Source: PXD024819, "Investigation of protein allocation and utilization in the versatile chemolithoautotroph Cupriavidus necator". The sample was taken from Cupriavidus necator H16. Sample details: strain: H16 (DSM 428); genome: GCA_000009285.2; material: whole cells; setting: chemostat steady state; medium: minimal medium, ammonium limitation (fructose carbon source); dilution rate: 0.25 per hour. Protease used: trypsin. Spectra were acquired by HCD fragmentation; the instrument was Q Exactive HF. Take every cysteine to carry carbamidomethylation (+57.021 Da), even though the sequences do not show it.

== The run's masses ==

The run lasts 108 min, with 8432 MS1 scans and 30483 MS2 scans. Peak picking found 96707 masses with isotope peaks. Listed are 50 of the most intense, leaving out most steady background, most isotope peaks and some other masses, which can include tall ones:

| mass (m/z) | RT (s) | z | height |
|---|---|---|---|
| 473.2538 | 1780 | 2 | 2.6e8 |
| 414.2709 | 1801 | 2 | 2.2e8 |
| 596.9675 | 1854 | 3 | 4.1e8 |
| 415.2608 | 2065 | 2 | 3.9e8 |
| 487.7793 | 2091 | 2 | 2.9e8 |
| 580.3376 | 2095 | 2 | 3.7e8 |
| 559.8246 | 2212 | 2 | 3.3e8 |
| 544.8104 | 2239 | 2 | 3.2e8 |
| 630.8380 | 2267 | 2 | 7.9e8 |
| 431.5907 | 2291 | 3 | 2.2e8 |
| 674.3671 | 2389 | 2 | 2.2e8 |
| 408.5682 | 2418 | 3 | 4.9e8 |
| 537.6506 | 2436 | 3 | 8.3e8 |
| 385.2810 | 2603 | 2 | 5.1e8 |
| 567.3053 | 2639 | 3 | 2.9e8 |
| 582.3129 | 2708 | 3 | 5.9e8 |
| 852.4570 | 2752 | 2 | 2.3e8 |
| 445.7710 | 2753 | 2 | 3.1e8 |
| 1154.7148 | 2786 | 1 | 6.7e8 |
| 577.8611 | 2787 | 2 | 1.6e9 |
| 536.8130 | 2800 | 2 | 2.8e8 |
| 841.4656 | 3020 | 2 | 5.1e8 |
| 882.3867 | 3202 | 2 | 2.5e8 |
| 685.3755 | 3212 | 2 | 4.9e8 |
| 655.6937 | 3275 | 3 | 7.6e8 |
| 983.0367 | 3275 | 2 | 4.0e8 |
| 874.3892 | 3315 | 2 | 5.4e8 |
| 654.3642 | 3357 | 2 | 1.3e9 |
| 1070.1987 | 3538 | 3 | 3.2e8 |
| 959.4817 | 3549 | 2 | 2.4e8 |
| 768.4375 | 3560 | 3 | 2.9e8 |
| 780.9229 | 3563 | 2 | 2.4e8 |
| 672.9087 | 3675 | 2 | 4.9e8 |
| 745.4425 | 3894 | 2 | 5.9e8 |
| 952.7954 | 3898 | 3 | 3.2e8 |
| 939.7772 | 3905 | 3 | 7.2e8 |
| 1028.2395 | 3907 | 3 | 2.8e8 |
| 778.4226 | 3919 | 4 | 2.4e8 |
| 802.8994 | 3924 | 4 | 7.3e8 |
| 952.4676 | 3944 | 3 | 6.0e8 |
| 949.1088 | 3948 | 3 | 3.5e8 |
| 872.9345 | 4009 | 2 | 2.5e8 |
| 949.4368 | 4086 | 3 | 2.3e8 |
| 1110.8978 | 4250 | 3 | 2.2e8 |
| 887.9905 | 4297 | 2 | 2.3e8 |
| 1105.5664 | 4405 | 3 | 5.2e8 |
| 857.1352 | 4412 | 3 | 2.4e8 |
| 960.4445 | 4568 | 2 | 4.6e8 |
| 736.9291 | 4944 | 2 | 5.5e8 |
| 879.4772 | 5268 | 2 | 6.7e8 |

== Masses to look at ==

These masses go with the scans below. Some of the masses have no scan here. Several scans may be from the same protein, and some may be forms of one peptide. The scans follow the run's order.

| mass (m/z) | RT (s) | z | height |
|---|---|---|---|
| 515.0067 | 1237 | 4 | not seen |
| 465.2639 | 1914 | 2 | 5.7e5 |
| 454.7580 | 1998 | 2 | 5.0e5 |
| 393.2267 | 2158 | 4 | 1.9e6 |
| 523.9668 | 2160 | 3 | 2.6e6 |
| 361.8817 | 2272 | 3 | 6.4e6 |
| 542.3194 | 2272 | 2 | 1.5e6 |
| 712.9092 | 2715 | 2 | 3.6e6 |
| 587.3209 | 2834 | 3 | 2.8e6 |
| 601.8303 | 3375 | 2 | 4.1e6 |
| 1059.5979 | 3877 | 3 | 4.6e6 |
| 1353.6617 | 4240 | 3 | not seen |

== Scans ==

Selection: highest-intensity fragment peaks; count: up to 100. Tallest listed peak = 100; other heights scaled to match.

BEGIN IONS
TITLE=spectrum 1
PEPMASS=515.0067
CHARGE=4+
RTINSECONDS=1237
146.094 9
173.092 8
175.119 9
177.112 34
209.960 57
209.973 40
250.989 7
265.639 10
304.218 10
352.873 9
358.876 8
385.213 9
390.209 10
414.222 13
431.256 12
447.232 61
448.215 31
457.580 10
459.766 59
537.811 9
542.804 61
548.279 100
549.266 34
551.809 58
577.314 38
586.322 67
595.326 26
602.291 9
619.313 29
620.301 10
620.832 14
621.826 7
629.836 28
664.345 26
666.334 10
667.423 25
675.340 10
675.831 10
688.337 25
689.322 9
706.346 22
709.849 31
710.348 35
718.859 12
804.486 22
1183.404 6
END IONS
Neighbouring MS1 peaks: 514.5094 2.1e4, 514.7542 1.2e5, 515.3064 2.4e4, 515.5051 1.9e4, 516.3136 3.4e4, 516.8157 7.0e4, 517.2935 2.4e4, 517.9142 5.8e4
Assigned peaks: no assignments
What it could be: no reliable match
A peptide near this m/z would explain some peaks: RVLGQLHGGPSSCSATGTNR [z=4] - 175.119 [y1], 390.209 [y3], 447.232 [y4], 548.279 [y5], 619.313 [y6], 667.423 [b6], 706.346 [y7], 804.486 [b7]

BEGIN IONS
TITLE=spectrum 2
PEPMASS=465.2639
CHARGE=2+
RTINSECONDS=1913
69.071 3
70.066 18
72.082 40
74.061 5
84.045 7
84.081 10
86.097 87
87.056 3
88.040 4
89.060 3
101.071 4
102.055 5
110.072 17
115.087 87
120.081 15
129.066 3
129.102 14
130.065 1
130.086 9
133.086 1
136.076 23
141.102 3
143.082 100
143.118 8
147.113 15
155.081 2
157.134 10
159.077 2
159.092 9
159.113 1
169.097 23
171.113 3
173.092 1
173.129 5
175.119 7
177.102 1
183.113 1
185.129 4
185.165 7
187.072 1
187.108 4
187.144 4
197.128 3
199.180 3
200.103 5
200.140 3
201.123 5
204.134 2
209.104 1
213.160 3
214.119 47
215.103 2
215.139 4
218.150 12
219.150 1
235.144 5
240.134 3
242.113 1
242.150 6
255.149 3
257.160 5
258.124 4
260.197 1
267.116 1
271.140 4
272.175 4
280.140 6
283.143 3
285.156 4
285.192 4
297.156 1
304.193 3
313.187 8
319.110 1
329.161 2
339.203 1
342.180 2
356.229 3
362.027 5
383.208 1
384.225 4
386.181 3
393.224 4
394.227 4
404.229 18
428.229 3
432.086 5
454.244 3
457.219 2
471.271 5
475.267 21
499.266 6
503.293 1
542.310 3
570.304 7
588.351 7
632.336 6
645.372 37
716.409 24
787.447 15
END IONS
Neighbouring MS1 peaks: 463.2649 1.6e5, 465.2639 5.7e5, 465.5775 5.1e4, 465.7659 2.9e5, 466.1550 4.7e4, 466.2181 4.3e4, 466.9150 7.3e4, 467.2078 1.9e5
Assigned peaks: 147.113 [y1 +K], 218.150 [y2 +A], 404.229 [y3 +W], 475.267 [y4 +A], 588.351 [y5 +I], 645.372 [y6 +G], 716.409 [y7 +A], 787.447 [y8 +A], 394.227 [y8^2+], 143.082 [b2 +AA], 214.119 [b3 +A], 285.156 [b4 +A], 342.180 [b5 +G], 129.102 [y1-18], 130.086 [y1-17], 200.140 [y2-18], 201.123 [y2-17], 115.087 [a2], 257.160 [a4], 101.071 [int AG-28], 129.066 [int AG], 143.118 [int GI-28], 157.134 [int IA-28], 171.113 [int GI], 185.129 [int IA], 200.103 [int AAG], 242.150 [int AGI], 258.124 [int AW], 271.140 [int AAAG], 313.187 [int AAGI], 329.161 [int AWA], 428.229 [int GIAW], 84.081 [immonium K-17], 86.097 [immonium L/I], 159.092 [immonium W]
What it could be:
1) AAAAGIAWAK (99%)
From: Uncharacterized protein (H16_B2019, Q0JZM3)

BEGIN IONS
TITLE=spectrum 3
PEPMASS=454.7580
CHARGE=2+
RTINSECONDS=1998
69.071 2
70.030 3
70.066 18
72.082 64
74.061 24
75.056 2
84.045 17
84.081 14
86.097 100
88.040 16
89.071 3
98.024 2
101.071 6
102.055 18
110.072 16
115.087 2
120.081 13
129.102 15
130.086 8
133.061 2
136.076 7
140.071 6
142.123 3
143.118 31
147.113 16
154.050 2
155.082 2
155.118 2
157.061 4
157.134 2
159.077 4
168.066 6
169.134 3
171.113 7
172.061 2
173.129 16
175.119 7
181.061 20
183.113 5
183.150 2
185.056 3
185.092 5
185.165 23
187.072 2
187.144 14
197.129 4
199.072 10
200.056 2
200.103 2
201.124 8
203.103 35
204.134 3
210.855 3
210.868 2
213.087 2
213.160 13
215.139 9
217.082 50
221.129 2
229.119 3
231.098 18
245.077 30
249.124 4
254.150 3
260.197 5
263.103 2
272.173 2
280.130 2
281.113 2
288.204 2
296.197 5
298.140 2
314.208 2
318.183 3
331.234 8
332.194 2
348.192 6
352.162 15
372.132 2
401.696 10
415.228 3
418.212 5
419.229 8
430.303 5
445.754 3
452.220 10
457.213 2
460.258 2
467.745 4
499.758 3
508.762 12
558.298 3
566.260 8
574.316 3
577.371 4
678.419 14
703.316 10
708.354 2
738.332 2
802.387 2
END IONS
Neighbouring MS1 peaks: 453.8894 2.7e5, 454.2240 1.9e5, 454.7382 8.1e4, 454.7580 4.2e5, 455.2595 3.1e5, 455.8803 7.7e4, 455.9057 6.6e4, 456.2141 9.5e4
Assigned peaks: 147.113 [y1 +K], 260.197 [y2 +I], 331.234 [y3 +A], 430.303 [y4 +V], 577.371 [y5 +F], 678.419 [y6 +T], 231.098 [b2 +TE], 129.102 [y1-18], 130.086 [y1-17], 314.208 [y3-17], 213.087 [b2-18], 74.061 [a1], 203.103 [a2], 445.754 [precursor-18^2+], 318.183 [int FVA], 348.192 [int TFV], 419.229 [int TFVA], 72.082 [immonium V], 84.045 [immonium E-18], 84.081 [immonium K-17], 86.097 [immonium L/I], 102.055 [immonium E], 120.081 [immonium F]
What it could be:
1) TETFVAIK (99%)
From: Glucose-6-phosphate 1-dehydrogenase (zwf3, Q0JY26)

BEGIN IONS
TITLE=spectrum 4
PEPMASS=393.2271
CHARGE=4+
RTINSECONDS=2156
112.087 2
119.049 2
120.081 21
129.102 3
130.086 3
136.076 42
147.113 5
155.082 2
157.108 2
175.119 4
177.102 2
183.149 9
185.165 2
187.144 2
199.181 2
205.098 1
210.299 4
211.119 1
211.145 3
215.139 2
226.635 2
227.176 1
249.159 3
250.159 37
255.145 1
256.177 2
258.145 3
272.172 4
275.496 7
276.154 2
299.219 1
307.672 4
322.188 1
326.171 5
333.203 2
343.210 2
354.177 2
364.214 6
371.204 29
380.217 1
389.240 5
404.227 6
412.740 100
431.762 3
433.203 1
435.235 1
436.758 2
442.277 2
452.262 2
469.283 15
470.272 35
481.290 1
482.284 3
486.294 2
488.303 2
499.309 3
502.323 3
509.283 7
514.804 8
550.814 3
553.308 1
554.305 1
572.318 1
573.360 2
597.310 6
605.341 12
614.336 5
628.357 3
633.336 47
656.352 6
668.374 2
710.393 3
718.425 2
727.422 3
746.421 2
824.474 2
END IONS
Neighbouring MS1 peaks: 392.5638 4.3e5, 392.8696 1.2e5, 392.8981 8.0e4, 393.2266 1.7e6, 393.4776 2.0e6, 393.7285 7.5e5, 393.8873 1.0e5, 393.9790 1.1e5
Assigned peaks: 175.119 [y1 +R], 272.172 [y2 +P], 499.309 [y4 +AR], 250.159 [y4^2+], 614.336 [y5 +D], 307.672 [y5^2+], 727.422 [y6 +L], 364.214 [y6^2+], 824.474 [y7 +P], 412.740 [y7^2+], 275.496 [y7^3+], 469.283 [y8^2+ +L], 550.814 [y9^2+ +Y], 256.177 [b2 +RV], 371.204 [b3 +D], 470.272 [b4 +V], 633.336 [b5 +Y], 746.421 [b6 +L], 157.108 [y1-18], 255.145 [y2-17], 482.284 [y4-17], 597.310 [y5-17], 710.393 [y6-17], 404.227 [y7-17^2+], 120.081 [b2-17^2+], 354.177 [b3-17], 177.102 [b3-18^2+], 452.262 [b4-18], 226.635 [b4-18^2+], 343.210 [a3], 442.277 [a4], 605.341 [a5], 718.425 [a6], 183.149 [int LP-28], 211.145 [int LP], 326.171 [int PLD], 553.308 [int PLDAR], 112.087 [immonium R-17], 136.076 [immonium Y]
What it could be:
1) RVDVYLPLDARPR (99%)
From: Phosphatidylserine decarboxylase proenzyme (psd, Q0KCU1)

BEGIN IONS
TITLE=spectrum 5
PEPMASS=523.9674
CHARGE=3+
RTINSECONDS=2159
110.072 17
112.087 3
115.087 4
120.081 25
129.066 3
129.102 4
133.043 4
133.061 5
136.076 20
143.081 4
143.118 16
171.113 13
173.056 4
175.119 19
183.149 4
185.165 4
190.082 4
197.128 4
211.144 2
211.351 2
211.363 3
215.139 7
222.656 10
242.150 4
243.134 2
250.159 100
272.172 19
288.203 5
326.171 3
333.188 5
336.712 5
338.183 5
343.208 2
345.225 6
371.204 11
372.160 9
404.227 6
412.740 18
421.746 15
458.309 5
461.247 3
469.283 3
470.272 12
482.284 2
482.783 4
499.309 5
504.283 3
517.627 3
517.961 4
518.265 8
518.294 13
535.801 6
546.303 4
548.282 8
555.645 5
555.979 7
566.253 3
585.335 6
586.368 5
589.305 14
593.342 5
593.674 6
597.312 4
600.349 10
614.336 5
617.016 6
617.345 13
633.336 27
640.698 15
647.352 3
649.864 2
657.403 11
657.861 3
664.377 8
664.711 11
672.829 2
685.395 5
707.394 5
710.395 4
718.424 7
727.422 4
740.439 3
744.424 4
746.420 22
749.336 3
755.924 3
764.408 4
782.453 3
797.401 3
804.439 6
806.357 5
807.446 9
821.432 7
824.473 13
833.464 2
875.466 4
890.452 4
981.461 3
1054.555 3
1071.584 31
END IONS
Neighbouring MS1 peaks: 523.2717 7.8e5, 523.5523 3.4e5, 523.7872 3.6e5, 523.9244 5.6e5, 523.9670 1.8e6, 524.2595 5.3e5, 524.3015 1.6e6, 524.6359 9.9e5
The same neutral mass as scan 4, at another charge and at about the same time. Shared peaks include scan 4's y2, y4, y4^2+, y5, y6, y7, y7^2+ and y8^2+.
Assigned peaks: 175.119 [y1 +R], 272.172 [y2 +P], 499.309 [y4 +AR], 250.159 [y4^2+], 614.336 [y5 +D], 727.422 [y6 +L], 824.473 [y7 +P], 412.740 [y7^2+], 469.283 [y8^2+ +L], 600.349 [y10^2+ +VY], 657.861 [y11^2+ +D], 707.394 [y12^2+ +V], 371.204 [b3 +RVD], 470.272 [b4 +V], 633.336 [b5 +Y], 746.420 [b6 +L], 1071.584 [b9 +PLD], 649.864 [b11^2+ +AR], 482.284 [y4-17], 597.312 [y5-17], 710.395 [y6-17], 807.446 [y7-17], 404.227 [y7-17^2+], 120.081 [b2-17^2+], 1054.555 [b9-17], 343.208 [a3], 718.424 [a6], 517.961 [precursor-18^3+], 518.294 [precursor-17^3+], 183.149 [int LP-28], 211.144 [int LP], 326.171 [int PLD], 112.087 [immonium R-17], 136.076 [immonium Y]
What it could be:
1) RVDVYLPLDARPR (99%)
From: Phosphatidylserine decarboxylase proenzyme (psd, Q0KCU1)

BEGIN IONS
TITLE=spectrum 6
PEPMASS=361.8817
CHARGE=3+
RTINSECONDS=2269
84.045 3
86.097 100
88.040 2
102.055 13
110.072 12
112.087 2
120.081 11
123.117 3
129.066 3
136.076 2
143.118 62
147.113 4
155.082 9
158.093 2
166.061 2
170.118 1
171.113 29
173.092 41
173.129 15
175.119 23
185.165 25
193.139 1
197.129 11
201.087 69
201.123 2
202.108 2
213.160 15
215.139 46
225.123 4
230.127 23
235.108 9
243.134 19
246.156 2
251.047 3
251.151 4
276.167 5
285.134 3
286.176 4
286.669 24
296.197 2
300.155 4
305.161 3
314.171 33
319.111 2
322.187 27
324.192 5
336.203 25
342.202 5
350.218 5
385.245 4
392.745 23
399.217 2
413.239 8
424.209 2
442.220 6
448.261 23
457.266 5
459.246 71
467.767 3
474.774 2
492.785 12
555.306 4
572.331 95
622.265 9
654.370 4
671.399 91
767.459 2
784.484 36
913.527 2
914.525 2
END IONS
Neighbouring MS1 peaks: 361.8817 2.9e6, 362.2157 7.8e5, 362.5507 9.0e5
Assigned peaks: 175.119 [y1 +R], 322.187 [y2 +F], 459.246 [y3 +H], 230.127 [y3^2+], 572.331 [y4 +I], 286.669 [y4^2+], 671.399 [y5 +V], 336.203 [y5^2+], 784.484 [y6 +I], 392.745 [y6^2+], 913.527 [y7 +E], 457.266 [y7^2+], 492.785 [y8^2+ +A], 171.113 [b2 +VA], 300.155 [b3 +E], 413.239 [b4 +I], 158.093 [y1-17], 305.161 [y2-17], 442.220 [y3-17], 555.306 [y4-17], 654.370 [y5-17], 767.459 [y6-17], 448.261 [y7-18^2+], 143.118 [a2], 385.245 [a4], 173.092 [int AE-28], 185.165 [int IV-28], 201.087 [int AE], 213.160 [int IV], 215.139 [int EI-28], 225.123 [int EI-18], 243.134 [int EI], 251.151 [int IH], 285.134 [int HF], 314.171 [int AEI], 324.192 [int EIV-18], 342.202 [int EIV], 350.218 [int VIH], 84.045 [immonium E-18], 86.097 [immonium L/I], 102.055 [immonium E], 110.072 [immonium H], 112.087 [immonium R-17], 120.081 [immonium F], 914.525 [y7 isotope]
What it could be:
1) VAEIVIHFR (99%)
From: Glucose-6-phosphate 1-dehydrogenase (zwf3, Q0JY26)

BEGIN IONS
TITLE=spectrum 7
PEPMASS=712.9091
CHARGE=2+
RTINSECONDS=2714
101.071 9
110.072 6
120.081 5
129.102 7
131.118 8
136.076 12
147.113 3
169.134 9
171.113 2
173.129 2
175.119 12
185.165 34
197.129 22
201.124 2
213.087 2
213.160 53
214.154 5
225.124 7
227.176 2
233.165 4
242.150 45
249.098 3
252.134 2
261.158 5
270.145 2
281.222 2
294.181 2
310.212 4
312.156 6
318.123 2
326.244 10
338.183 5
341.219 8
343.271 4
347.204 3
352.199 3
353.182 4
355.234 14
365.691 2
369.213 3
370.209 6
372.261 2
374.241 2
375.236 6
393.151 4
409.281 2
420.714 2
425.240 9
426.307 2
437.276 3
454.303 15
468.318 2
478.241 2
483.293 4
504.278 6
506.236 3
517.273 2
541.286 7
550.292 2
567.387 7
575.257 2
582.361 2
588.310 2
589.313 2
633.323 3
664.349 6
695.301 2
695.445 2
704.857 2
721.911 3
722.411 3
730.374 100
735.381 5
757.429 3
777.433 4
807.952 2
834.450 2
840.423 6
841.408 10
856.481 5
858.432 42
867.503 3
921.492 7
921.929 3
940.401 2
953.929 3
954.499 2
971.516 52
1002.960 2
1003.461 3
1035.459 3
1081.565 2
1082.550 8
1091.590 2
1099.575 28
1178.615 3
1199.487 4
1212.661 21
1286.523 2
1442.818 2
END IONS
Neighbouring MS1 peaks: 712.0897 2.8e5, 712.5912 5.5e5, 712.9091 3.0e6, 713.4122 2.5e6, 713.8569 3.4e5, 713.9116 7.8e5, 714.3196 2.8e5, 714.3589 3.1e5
Assigned peaks: 175.119 [y1 +R], 375.236 [y3 +SI], 504.278 [y4 +E], 633.323 [y5 +E], 730.374 [y6 +P], 365.691 [y6^2+], 858.432 [y7 +Q], 971.516 [y8 +L], 1099.575 [y9 +Q], 550.292 [y9^2+], 1212.661 [y10 +I], 213.160 [b2 +LV], 326.244 [b3 +I], 454.303 [b4 +Q], 567.387 [b5 +L], 695.445 [b6 +Q], 840.423 [y7-18], 841.408 [y7-17], 420.714 [y7-18^2+], 954.499 [y8-17], 1081.565 [y9-18], 1082.550 [y9-17], 541.286 [y9-18^2+], 437.276 [b4-17], 185.165 [a2], 426.307 [a4], 173.129 [int SI-28], 201.124 [int SI], 214.154 [int IQ-28], 242.150 [int IQ], 341.219 [int VIQ], 355.234 [int IQL], 370.209 [int QLQ], 483.293 [int IQLQ], 101.071 [immonium Q]
What it could be:
1) LVIQLQPEESIR (99%)
From: Glucose-6-phosphate 1-dehydrogenase (zwf3, Q0JY26)

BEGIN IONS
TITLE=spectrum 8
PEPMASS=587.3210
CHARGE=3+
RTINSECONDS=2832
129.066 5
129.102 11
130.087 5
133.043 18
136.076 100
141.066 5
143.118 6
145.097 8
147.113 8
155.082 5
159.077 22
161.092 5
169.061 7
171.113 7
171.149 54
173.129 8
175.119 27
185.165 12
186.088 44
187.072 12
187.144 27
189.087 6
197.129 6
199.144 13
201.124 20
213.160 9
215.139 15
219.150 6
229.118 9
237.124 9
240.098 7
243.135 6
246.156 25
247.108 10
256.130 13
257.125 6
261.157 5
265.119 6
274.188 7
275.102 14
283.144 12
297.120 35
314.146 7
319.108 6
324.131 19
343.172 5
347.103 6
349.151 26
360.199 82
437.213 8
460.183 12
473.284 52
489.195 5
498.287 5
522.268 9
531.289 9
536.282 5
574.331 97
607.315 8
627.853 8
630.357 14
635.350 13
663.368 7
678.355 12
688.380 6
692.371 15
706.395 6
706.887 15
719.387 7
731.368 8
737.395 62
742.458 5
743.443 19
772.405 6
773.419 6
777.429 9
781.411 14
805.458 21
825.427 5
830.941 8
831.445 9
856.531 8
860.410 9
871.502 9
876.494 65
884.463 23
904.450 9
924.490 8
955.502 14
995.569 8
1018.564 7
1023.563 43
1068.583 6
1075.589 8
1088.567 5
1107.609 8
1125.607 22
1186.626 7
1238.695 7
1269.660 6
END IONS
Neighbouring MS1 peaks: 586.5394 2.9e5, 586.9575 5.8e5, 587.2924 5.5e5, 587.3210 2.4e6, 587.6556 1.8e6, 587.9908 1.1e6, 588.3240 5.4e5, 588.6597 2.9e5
Assigned peaks: 175.119 [y1 +R], 360.199 [y3 +GQ], 473.284 [y4 +L], 574.331 [y5 +T], 737.395 [y6 +Y], 884.463 [y7 +F], 955.502 [y8 +A], 1068.583 [y9 +L], 1125.607 [y10 +G], 1238.695 [y11 +I], 688.380 [y12^2+ +H], 781.411 [y14^2+ +GE], 830.941 [y15^2+ +V], 199.144 [b2 +VV], 522.268 [b5 +GEH], 635.350 [b6 +I], 692.371 [b7 +G], 805.458 [b8 +L], 876.494 [b9 +A], 1023.563 [b10 +F], 1186.626 [b11 +Y], 343.172 [y3-17], 719.387 [y6-18], 772.405 [y14-18^2+], 1269.660 [b12-18], 171.149 [a2], 995.569 [a10], 143.118 [int IG-28], 171.113 [int IG], 186.088 [int GQ], 187.144 [int TL-28], 197.129 [int TL-18], 215.139 [int TL], 237.124 [int YT-28], 247.108 [int YT-18], 265.119 [int YT], 324.131 [int GEH], 437.213 [int GEHI], 136.076 [immonium Y], 831.445 [y15^2+ isotope]
What it could be:
1) VVGEHIGLAFYTLGQR (99%)
From: tRNA-specific 2-thiouridylase MnmA (mnmA, Q0K720)
Probably co-isolated: DACSAFGGHIIVGLDAR [z=3] - 187.072 [b2], 246.156 [y2], 347.103 [b3], 531.289 [y5], 630.357 [y6], 743.443 [y7], 856.531 [y8]

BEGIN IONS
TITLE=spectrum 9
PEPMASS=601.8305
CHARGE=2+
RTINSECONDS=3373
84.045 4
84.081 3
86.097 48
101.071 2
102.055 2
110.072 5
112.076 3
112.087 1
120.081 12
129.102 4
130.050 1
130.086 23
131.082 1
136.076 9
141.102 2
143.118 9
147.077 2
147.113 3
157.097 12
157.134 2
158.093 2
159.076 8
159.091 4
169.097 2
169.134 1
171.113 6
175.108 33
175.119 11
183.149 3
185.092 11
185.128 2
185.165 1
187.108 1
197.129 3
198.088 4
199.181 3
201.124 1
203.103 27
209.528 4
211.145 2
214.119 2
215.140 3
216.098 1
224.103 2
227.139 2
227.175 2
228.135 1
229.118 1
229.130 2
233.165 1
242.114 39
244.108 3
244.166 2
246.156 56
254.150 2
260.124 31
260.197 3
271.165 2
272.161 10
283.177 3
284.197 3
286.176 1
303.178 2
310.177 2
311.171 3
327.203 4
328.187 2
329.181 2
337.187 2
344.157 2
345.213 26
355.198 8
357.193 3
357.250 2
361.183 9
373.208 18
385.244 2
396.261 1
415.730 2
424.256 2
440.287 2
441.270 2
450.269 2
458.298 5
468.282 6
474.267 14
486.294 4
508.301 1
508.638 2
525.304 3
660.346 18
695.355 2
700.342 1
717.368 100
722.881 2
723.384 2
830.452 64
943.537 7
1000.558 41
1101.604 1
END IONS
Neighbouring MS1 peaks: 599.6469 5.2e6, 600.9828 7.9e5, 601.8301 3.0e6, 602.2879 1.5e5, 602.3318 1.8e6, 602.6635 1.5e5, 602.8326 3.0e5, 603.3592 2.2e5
Assigned peaks: 175.119 [y1 +R], 246.156 [y2 +A], 361.183 [y3 +D], 474.267 [y4 +I], 660.346 [y5 +W], 717.368 [y6 +G], 830.452 [y7 +L], 415.730 [y7^2+], 943.537 [y8 +L], 1000.558 [y9 +G], 1101.604 [y10 +T], 203.103 [b2 +TT], 260.124 [b3 +G], 373.208 [b4 +L], 486.294 [b5 +L], 158.093 [y1-17], 229.130 [y2-17], 344.157 [y3-17], 700.342 [y6-17], 185.092 [b2-18], 242.114 [b3-18], 355.198 [b4-18], 468.282 [b5-18], 525.304 [b6-18], 175.108 [a2], 345.213 [a4], 458.298 [a5], 131.082 [int TG-28], 143.118 [int GL-28], 159.076 [int TG], 171.113 [int GL], 199.181 [int LL-28], 201.124 [int ID-28], 227.175 [int LL], 229.118 [int ID], 244.108 [int GW], 254.150 [int TGL-18], 272.161 [int TGL], 284.197 [int GLL], 357.193 [int LGW], 385.244 [int TGLL], 86.097 [immonium L/I], 112.087 [immonium R-17], 159.091 [immonium W]
What it could be:
1) TTGLLGWIDAR (99%)
From: Cytochrome b (qcrB, Q0K6A6)

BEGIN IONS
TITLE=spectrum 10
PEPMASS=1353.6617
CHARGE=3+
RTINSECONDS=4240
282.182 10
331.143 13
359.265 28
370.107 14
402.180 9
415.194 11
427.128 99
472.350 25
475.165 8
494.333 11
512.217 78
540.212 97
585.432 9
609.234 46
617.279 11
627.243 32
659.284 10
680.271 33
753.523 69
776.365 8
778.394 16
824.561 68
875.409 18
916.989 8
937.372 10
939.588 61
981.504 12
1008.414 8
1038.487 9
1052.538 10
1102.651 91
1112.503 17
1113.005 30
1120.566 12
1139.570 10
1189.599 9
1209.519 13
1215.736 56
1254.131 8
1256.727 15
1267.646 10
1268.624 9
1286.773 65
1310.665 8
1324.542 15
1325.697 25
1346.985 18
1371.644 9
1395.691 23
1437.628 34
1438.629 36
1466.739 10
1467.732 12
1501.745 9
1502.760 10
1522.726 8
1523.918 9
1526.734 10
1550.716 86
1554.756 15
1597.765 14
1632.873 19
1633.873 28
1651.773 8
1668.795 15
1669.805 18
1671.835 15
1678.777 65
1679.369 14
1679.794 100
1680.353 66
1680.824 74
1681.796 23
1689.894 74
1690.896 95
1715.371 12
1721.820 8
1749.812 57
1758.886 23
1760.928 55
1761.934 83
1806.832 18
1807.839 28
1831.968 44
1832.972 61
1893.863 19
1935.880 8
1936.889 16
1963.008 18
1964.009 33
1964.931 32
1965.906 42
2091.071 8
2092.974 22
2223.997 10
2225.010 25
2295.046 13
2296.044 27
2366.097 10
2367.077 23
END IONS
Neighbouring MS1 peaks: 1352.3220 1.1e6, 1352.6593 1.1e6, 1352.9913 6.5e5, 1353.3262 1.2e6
Assigned peaks: no assignments
What it could be: unassigned

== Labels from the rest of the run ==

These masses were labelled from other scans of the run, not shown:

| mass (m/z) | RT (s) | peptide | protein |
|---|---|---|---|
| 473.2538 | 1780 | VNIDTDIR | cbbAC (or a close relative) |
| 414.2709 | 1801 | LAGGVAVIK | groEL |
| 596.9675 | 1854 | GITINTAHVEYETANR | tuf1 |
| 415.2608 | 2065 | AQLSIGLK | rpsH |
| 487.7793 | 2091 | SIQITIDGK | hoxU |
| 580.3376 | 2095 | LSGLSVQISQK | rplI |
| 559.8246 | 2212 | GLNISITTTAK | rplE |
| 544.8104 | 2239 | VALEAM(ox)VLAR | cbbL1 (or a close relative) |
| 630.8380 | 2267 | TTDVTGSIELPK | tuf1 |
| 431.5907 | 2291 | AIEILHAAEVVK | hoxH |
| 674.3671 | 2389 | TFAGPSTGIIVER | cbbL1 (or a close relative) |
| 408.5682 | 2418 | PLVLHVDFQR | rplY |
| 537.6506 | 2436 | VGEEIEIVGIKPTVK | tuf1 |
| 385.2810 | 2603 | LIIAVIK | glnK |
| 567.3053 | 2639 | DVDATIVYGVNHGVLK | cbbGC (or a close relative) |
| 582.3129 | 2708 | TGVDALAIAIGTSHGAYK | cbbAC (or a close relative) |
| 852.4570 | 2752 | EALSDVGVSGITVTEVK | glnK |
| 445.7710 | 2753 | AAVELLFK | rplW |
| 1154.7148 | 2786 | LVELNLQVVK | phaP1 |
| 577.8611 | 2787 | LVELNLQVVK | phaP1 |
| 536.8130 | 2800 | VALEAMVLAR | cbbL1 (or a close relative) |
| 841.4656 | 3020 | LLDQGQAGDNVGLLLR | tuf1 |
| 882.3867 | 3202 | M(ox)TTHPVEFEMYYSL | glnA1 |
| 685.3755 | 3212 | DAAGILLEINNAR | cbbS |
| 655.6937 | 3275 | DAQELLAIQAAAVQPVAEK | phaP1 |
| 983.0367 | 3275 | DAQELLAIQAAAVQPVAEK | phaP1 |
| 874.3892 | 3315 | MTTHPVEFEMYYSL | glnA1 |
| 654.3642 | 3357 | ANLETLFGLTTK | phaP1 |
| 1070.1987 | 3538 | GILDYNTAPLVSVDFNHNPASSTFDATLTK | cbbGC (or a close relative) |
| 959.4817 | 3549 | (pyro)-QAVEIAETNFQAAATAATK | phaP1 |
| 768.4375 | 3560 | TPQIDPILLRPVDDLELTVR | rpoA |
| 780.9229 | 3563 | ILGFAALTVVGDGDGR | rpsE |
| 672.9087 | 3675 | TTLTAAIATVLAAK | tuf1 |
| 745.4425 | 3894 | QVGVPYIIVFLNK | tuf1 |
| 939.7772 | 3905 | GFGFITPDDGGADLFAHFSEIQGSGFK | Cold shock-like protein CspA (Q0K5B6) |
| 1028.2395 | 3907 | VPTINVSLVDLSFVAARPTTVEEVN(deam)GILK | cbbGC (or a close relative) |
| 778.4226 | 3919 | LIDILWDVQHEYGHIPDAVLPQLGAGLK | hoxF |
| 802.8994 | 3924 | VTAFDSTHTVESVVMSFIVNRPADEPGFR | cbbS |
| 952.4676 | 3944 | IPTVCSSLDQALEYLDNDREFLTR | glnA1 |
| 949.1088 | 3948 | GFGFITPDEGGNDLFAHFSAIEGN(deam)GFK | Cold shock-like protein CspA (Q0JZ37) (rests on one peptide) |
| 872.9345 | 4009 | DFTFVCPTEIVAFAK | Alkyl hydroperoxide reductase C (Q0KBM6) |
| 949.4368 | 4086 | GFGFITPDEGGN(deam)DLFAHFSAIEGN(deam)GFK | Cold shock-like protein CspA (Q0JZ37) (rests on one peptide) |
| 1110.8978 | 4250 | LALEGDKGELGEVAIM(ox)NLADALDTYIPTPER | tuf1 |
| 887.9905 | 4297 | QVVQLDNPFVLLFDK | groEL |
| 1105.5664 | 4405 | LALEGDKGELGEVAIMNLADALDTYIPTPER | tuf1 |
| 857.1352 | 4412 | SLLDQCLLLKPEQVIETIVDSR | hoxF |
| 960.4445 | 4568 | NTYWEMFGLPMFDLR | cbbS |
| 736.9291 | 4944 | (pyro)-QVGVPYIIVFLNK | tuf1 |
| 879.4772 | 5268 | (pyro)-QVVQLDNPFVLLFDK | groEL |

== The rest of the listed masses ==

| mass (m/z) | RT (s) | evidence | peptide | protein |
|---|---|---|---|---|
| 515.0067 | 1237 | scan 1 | unassigned | - |
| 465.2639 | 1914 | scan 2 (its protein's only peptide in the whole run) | AAAAGIAWAK | Uncharacterized protein (Q0JZM3) (rests on one peptide) |
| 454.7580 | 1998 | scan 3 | TETFVAIK | zwf3 |
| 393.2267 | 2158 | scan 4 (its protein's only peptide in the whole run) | RVDVYLPLDARPR | psd (rests on one peptide) |
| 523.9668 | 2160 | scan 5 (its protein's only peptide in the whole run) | RVDVYLPLDARPR | psd (rests on one peptide) |
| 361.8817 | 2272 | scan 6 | VAEIVIHFR | zwf3 |
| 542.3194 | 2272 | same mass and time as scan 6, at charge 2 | VAEIVIHFR | zwf3 |
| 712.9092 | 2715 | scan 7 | LVIQLQPEESIR | zwf3 |
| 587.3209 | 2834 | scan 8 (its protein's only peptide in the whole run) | VVGEHIGLAFYTLGQR | mnmA (rests on one peptide) |
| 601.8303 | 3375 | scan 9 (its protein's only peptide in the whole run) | TTGLLGWIDAR | qcrB (rests on one peptide) |
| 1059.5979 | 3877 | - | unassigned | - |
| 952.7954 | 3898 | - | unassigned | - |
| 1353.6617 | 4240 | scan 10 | unassigned | - |

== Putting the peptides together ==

- Scans 3, 6 and 7: 3 peptides of Glucose-6-phosphate 1-dehydrogenase (zwf3, Q0JY26). These scans cover residues 310-317, 342-350 and 369-380 of its 485 residues.